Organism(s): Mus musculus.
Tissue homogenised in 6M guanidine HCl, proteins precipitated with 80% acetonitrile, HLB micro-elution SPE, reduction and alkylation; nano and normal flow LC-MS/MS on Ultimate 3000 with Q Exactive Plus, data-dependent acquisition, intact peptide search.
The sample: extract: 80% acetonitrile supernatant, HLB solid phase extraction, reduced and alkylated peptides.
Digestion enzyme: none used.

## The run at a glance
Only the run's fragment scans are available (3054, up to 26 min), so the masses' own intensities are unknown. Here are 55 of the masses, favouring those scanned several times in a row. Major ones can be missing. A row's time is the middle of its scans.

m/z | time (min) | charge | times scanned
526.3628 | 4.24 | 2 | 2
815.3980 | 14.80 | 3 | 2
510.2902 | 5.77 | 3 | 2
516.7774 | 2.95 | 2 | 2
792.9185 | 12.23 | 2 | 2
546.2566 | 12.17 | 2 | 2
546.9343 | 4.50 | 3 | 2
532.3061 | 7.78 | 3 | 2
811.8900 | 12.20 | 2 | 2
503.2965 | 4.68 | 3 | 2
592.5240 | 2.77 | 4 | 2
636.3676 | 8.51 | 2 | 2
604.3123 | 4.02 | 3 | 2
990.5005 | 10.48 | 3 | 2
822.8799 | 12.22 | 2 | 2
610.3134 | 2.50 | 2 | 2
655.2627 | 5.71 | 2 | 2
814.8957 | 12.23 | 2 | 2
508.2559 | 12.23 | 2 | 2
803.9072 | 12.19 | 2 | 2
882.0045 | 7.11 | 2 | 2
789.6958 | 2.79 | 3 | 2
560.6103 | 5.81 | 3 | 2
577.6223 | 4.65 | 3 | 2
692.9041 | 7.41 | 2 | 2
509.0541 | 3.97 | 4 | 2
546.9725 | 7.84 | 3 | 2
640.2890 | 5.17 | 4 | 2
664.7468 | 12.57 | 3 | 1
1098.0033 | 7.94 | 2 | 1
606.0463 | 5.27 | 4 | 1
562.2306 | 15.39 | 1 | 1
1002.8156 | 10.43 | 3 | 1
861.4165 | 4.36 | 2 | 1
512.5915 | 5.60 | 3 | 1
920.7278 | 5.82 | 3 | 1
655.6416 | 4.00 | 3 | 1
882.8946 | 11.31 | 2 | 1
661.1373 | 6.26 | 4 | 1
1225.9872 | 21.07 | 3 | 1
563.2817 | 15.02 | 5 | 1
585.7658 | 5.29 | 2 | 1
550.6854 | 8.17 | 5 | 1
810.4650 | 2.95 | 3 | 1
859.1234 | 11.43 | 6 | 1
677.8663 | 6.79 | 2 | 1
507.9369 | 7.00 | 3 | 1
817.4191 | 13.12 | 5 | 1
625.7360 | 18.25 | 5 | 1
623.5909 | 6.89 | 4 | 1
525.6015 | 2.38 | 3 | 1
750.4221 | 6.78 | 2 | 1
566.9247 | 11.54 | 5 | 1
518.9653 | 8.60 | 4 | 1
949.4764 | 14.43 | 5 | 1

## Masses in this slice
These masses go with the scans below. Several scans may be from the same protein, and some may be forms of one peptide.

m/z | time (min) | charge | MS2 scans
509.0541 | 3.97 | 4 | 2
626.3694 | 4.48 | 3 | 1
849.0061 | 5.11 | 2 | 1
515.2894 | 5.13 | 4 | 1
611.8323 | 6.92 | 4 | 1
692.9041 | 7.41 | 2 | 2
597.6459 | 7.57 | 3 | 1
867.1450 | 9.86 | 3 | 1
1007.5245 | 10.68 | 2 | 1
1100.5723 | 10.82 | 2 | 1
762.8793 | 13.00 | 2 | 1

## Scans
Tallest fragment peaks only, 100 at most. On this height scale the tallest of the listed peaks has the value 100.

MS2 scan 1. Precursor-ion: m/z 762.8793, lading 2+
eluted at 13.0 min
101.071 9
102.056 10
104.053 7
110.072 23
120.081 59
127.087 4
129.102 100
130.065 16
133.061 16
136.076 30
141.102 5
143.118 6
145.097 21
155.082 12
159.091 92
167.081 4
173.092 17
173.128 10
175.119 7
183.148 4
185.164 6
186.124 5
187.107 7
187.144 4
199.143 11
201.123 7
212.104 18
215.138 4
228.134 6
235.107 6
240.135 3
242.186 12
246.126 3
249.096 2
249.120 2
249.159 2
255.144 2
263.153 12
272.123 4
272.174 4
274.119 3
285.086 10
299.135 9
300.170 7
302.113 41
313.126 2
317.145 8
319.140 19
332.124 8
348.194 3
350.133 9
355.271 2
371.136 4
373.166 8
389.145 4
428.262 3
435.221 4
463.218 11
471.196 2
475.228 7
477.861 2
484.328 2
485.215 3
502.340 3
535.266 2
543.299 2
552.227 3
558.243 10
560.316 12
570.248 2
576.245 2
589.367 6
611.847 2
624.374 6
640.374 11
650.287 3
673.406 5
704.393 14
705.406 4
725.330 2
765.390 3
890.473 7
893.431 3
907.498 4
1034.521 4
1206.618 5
Call: ATGSWDSFLKIWN [highly likely, 90%]
Peak identities: 133.061 y1; 319.140 y2; 560.316 y4; 673.406 y5; 907.498 y7; 173.092 b2; 317.145 b4; 1206.618 b11; 302.113 y2-NH3; 543.299 y4-NH3; 890.473 y7-NH3; 155.082 b2-H2O; 212.104 b3-H2O; 299.135 b4-H2O; 485.215 b5-H2O; 145.097 a2; 235.107 internal-SF; 242.186 internal-LK; 272.174 internal-IW-CO; 274.119 internal-SW; 300.170 internal-IW; 332.124 internal-DSF-H2O; 348.194 internal-SFL; 350.133 internal-DSF; 355.271 internal-LKI; 371.136 internal-SWD-H2O; 389.145 internal-SWD; 428.262 internal-KIW; 463.218 internal-DSFL; 502.340 internal-FLKI; 120.081 F immonium; 159.091 W immonium

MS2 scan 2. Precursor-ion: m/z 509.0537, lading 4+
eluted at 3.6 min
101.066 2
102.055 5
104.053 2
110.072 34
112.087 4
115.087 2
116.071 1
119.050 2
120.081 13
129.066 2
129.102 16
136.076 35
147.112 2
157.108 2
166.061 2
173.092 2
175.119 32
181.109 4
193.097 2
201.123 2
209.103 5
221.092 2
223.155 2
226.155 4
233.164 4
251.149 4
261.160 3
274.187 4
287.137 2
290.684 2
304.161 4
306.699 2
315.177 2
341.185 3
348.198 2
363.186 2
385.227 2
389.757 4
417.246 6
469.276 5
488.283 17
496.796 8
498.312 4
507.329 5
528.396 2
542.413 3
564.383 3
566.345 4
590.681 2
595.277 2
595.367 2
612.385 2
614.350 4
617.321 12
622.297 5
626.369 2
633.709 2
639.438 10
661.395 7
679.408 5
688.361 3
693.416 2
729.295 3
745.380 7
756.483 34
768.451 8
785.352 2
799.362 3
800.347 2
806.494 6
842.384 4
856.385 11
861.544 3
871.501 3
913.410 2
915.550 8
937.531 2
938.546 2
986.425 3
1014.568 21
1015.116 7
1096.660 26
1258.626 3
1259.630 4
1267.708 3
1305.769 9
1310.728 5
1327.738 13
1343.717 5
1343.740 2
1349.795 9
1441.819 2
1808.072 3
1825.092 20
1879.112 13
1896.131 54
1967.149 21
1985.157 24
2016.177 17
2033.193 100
Call: HAKRVTIMPKDIQLARR [almost certain, 99%]
Peak identities: 175.119 y1; 756.483 y6; 871.501 y7; 1096.660 y9; 614.350 y10++; 1441.819 y12; 566.345 y14+++; 1825.092 y15; 1896.131 y16; 209.103 b2; 693.416 b6; 806.494 b7; 937.531 b8; 469.276 b8++; 157.108 y1-H2O; 385.227 y3-NH3; 498.312 y4-NH3; 626.369 y5-NH3; 1808.072 y15-NH3; 1879.112 y16-NH3; 181.109 a2; 2033.193 parent; 104.053 M immonium; 110.072 H immonium; 112.087 R-NH3 immonium

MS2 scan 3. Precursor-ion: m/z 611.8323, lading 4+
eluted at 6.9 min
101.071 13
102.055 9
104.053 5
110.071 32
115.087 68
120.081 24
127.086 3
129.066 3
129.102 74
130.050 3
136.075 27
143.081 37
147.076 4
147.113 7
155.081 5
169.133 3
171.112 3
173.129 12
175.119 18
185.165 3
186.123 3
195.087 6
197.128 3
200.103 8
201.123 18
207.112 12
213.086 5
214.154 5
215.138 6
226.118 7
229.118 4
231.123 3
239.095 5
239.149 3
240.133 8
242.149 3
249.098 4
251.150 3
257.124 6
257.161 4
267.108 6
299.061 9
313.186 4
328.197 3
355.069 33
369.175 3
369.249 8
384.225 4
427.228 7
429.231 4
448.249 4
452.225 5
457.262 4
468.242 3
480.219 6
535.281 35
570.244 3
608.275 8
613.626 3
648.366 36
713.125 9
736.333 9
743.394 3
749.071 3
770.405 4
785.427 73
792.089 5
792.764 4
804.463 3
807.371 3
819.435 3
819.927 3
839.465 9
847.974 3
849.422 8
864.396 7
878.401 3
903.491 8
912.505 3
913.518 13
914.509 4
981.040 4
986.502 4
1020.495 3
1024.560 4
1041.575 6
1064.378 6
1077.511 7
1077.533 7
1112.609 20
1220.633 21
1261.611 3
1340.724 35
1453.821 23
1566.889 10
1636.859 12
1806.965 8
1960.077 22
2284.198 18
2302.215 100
Call: AAGGVEHQQLLDLAQKHLSSVSR [almost certain, 99%]
Peak identities: 175.119 y1; 448.249 y4; 535.281 y5; 648.366 y6; 785.427 y7; 913.518 y8; 457.262 y8++; 1041.575 y9; 1112.609 y10; 1340.724 y12; 1453.821 y13; 1566.889 y14; 847.974 y15++; 1960.077 y17; 749.071 y20+++; 2302.215 y21; 143.081 b2; 200.103 b3; 257.124 b4; 878.401 b9; 1024.560 y9-NH3; 839.465 y15-NH3++; 903.491 y16-NH3++; 2284.198 y21-H2O; 115.087 a2; 129.066 internal-AG; 173.129 internal-LS-CO; 201.123 internal-LS; 214.154 internal-QL-CO; 229.118 internal-VE; 242.149 internal-QL; 249.098 internal-EH-H2O; 251.150 internal-HL; 257.161 internal-QK; 267.108 internal-EH; 313.186 internal-LAQ; 328.197 internal-AQK; 101.071 Q immonium; 102.055 E immonium; 110.071 H immonium

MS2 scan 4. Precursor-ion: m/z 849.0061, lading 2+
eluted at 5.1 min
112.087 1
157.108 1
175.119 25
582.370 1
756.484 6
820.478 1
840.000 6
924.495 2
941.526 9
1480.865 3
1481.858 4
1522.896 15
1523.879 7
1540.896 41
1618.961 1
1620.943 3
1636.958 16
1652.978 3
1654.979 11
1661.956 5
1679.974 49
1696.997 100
Call: RVTIMPKDIQLARR [about even, 60%] or anything else [about even, 40%]
Peak identities: 175.119 y1; 756.484 y6; 1540.896 y13; 941.526 b8; 1522.896 b13; 157.108 y1-H2O; 1523.879 y13-NH3; 924.495 b8-NH3; 840.000 parent-H2O++; 1696.997 parent; 112.087 R-NH3 immonium

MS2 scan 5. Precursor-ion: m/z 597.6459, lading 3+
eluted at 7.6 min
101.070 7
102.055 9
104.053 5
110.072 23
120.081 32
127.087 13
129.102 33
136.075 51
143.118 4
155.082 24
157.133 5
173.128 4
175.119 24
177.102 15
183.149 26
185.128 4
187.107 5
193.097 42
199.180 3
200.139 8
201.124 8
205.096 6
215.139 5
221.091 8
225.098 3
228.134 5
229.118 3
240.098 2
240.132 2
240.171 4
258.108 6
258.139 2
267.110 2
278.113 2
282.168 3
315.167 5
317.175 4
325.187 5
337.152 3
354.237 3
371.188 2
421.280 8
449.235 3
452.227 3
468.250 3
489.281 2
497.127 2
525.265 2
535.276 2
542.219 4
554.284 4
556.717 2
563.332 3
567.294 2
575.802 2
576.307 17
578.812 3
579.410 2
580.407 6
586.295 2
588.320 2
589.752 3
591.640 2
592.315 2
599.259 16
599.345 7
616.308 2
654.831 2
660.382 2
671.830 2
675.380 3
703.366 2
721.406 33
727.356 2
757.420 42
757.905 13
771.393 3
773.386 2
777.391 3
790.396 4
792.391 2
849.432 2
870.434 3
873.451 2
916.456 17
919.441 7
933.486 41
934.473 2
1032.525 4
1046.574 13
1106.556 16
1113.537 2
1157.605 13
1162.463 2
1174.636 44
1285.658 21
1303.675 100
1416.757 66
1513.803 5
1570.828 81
Call: GYGPIEQLPDYNRIR [almost certain, 99%]
Peak identities: 175.119 y1; 721.406 y5; 933.486 y7; 1046.574 y8; 1174.636 y9; 1303.675 y10; 1416.757 y11; 1513.803 y12; 1570.828 y13; 221.091 b2; 278.113 b3; 916.456 y7-NH3; 1157.605 y9-NH3; 578.812 y9-H2O++; 1285.658 y10-H2O; 193.097 a2; 591.640 parent-H2O+++; 127.087 internal-GP-CO; 155.082 internal-GP; 240.098 internal-EQ-H2O; 258.108 internal-EQ; 101.070 Q immonium; 102.055 E immonium; 136.075 Y immonium

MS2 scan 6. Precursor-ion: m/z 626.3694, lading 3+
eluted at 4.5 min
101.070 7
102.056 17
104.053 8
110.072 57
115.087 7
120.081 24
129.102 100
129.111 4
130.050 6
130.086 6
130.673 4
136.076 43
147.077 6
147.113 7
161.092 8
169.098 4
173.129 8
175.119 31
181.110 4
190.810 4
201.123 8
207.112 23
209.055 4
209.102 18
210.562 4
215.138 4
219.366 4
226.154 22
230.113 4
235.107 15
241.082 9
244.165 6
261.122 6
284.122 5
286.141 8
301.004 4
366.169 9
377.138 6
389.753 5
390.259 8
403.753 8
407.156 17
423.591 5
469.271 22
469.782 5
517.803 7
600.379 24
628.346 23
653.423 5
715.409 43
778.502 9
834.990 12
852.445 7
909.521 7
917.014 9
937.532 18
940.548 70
Relative to scan 2, this peptide measures about 156.10 Da lighter. Recurring here: scan 2's b2, b8, b8++ and y1. Shifted by that mass: that scan's y6 to 600.379 (y5 here), y7 to 715.409 (y6 here), y9 to 940.548 (y8 here).
Call: HAKRVTIMPKDIQLAR [highly likely, 90%]
Peak identities: 175.119 y1; 600.379 y5; 715.409 y6; 940.548 y8; 834.990 y14++; 209.102 b2; 403.753 b7++; 937.532 b8; 469.271 b8++; 517.803 b9++; 181.110 a2; 101.070 Q immonium; 104.053 M immonium; 110.072 H immonium; 129.111 R immonium

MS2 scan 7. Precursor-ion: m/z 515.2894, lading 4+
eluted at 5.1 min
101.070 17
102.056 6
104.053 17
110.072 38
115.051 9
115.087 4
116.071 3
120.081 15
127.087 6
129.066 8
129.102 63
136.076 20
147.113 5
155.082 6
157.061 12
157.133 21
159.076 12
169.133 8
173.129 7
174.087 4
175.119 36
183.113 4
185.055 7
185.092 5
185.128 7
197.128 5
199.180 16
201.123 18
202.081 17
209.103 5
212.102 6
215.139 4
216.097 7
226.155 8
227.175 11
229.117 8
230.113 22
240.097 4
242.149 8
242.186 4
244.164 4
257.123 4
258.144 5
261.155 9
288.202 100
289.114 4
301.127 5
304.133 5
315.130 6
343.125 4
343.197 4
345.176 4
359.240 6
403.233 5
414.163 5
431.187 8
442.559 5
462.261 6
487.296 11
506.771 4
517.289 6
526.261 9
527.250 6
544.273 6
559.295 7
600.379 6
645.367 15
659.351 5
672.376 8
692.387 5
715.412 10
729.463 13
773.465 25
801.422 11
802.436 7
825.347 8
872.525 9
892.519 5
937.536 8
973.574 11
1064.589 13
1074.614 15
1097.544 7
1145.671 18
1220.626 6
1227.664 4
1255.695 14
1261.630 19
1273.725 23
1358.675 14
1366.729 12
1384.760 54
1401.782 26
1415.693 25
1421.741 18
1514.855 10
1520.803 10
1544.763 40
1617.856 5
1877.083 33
Call: SNSAALIQQATTVKNKDIR [almost certain, 99%]
Peak identities: 175.119 y1; 288.202 y2; 403.233 y3; 645.367 y5; 773.465 y6; 872.525 y7; 973.574 y8; 487.296 y8++; 1074.614 y9; 1145.671 y10; 1273.725 y11; 1401.782 y12; 1514.855 y13; 202.081 b2; 289.114 b3; 431.187 b5; 544.273 b6; 1255.695 y11-H2O; 1384.760 y12-NH3; 692.387 y12-H2O++; 185.055 b2-NH3; 343.125 b4-NH3; 414.163 b5-NH3; 526.261 b6-H2O; 527.250 b6-NH3; 174.087 a2; 212.102 internal-SAA-H2O; 230.113 internal-SAA; 343.197 internal-SAAL; 101.070 Q immonium

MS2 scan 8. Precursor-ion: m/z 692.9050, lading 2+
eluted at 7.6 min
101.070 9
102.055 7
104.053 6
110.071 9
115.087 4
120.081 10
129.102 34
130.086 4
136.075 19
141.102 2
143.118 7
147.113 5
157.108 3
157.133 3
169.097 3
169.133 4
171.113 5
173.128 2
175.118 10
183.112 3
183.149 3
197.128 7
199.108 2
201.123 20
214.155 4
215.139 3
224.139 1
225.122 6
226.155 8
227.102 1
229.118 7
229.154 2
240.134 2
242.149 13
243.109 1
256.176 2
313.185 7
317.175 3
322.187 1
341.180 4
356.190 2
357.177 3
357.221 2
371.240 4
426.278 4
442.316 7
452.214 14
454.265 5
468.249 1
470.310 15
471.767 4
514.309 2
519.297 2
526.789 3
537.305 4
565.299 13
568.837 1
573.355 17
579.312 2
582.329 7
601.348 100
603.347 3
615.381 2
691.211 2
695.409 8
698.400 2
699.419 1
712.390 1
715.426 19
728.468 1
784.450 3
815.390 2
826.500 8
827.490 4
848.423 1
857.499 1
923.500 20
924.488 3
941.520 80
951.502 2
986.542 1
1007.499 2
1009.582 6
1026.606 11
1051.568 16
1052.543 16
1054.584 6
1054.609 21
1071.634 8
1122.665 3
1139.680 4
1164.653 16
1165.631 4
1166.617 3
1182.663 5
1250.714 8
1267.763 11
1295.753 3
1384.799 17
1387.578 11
Call: RVTIMPKDIQLA [almost certain, 99%]
Peak identities: 784.450 y7; 256.176 b2; 357.221 b3; 470.310 b4; 601.348 b5; 698.400 b6; 826.500 b7; 941.520 b8; 1054.609 b9; 1182.663 b10; 1295.753 b11; 313.185 y3-H2O; 923.500 b8-H2O; 924.488 b8-NH3; 519.297 b9-NH3++; 1164.653 b10-H2O; 1165.631 b10-NH3; 442.316 a4; 573.355 a5; 1026.606 a9; 1384.799 parent; 341.180 internal-PKD; 357.177 internal-DIQ; 454.265 internal-PKDI; 695.409 internal-PKDIQL; 101.070 Q immonium; 104.053 M immonium

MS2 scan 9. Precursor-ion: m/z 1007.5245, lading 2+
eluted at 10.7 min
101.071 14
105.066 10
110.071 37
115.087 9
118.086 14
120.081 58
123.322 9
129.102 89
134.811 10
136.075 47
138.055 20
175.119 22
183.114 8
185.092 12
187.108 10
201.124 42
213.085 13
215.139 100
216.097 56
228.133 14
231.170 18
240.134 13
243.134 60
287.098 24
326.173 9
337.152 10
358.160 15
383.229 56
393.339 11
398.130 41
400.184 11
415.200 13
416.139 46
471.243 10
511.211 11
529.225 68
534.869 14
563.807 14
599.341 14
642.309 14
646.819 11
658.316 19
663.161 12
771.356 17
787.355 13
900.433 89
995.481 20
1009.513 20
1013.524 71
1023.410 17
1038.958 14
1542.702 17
Call: SQAQKDELILEGNDIELV [almost certain, 98%]
Peak identities: 118.086 y1; 231.170 y2; 216.097 b2; 658.316 b6; 787.355 b7; 900.433 b8; 1013.524 b9; 563.807 b10++; 287.098 internal-GND; 358.160 internal-DEL; 400.184 internal-GNDI; 416.139 internal-EGND; 471.243 internal-DELI; 101.071 Q immonium

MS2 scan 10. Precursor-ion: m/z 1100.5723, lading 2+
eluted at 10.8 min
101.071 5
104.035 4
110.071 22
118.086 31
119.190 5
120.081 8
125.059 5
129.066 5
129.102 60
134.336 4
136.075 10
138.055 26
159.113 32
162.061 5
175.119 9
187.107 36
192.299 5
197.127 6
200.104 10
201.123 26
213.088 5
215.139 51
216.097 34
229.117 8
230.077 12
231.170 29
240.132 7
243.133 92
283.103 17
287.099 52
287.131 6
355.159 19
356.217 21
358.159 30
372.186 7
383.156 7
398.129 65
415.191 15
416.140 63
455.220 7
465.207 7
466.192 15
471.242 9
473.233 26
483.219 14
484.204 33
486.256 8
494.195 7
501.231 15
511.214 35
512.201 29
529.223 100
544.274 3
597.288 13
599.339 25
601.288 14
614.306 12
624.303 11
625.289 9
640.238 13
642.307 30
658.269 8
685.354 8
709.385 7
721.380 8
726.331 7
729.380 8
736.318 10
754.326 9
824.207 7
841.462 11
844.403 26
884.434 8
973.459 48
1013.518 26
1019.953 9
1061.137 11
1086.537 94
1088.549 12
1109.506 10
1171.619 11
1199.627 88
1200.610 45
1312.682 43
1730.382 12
Compared with scan 9, the neutral mass is about 186.10 Da heavier. Recurring here: scan 9's y1 and y2. Shifted by that mass: that scan's b6 to 844.403 (b8 here), b7 to 973.459 (b9 here), b8 to 1086.537 (b10 here), b9 to 1199.627 (b11 here).
Call: SVSQAQKDELILEGNDIELV [almost certain, 99%]
Peak identities: 118.086 y1; 231.170 y2; 187.107 b2; 473.233 b5; 601.288 b6; 729.380 b7; 844.403 b8; 973.459 b9; 1086.537 b10; 1199.627 b11; 721.380 b13++; 455.220 b5-H2O; 159.113 a2; 287.099 internal-GND; 356.217 internal-ELI; 358.159 internal-DEL; 372.186 internal-QKD; 415.191 internal-SQAQ; 416.140 internal-EGND; 471.242 internal-DELI; 486.256 internal-KDEL; 501.231 internal-QKDE; 101.071 Q immonium

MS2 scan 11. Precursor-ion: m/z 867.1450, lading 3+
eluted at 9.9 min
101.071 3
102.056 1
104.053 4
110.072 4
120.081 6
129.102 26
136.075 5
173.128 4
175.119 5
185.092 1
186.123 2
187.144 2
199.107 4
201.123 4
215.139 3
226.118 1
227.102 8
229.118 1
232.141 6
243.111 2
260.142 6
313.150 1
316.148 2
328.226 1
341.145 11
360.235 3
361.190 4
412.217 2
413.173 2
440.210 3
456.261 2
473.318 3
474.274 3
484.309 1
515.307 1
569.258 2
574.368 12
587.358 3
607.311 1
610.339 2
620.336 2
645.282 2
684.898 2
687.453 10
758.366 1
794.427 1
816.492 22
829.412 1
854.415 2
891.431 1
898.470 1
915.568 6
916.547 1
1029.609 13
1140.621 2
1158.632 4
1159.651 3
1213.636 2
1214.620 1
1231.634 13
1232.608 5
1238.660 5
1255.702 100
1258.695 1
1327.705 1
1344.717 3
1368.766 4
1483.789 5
Call: MKTILSNQTVDIPENVEITLKGR [almost certain, 98%]
Peak identities: 175.119 y1; 232.141 y2; 360.235 y3; 473.318 y4; 574.368 y5; 687.453 y6; 816.492 y7; 915.568 y8; 1029.609 y9; 515.307 y9++; 1158.632 y10; 1255.702 y11; 1368.766 y12; 684.898 y12++; 1483.789 y13; 260.142 b2; 361.190 b3; 474.274 b4; 587.358 b5; 1231.634 b11; 1344.717 b12; 1140.621 y10-H2O; 1238.660 y11-NH3; 456.261 b4-H2O; 898.470 b8-H2O; 1213.636 b11-H2O; 1214.620 b11-NH3; 607.311 b11-H2O++; 1327.705 b12-NH3; 173.128 internal-LS-CO; 186.123 internal-KG; 187.144 internal-TI-CO; 199.107 internal-PE-CO; 201.123 internal-LS; 215.139 internal-TI; 227.102 internal-PE; 229.118 internal-DI; 243.111 internal-NQ; 316.148 internal-TVD; 341.145 internal-PEN; 440.210 internal-PENV; 569.258 internal-PENVE; 101.071 Q immonium; 102.056 E immonium; 104.053 M immonium

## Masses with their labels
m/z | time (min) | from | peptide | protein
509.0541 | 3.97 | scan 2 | HAKRVTIMPKDIQLARR | H3c2 (or a close relative)
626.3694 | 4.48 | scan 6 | HAKRVTIMPKDIQLAR | H3c2 (or a close relative)
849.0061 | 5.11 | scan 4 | RVTIMPKDIQLARR (uncertain) | H3c2 (or a close relative), if the peptide is right
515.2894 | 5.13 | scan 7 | SNSAALIQQATTVKNKDIR | Rpl9
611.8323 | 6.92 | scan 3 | AAGGVEHQQLLDLAQKHLSSVSR | Uqcrc1
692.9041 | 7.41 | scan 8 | RVTIMPKDIQLA | H3c2 (or a close relative)
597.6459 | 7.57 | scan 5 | GYGPIEQLPDYNRIR | Uqcrc1
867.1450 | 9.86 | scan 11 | MKTILSNQTVDIPENVEITLKGR | Rpl9
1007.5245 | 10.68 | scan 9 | SQAQKDELILEGNDIELV | Rpl9
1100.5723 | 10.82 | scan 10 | SVSQAQKDELILEGNDIELV | Rpl9
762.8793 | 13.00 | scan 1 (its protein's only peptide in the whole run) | ATGSWDSFLKIWN | Gnb2 (or a close relative) (rests on one peptide)

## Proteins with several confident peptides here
- Scans 2, 6 and 8: 3 peptides of Histone H3.2 (H3c2, P84228). These scans cover residues 114-130 of its 136 residues. Each could also come from a close relative. Scan 4 may belong here too.
- Scans 3 and 5: 2 peptides of Cytochrome b-c1 complex subunit 1, mitochondrial (Uqcrc1, Q9CZ13). These scans cover residues 233-255 and 458-472 of its 480 residues.
- Scans 7, 9, 10 and 11: 4 peptides of Large ribosomal subunit protein uL6 (Rpl9, P51410). These scans cover residues 1-23 and 135-173 of its 192 residues.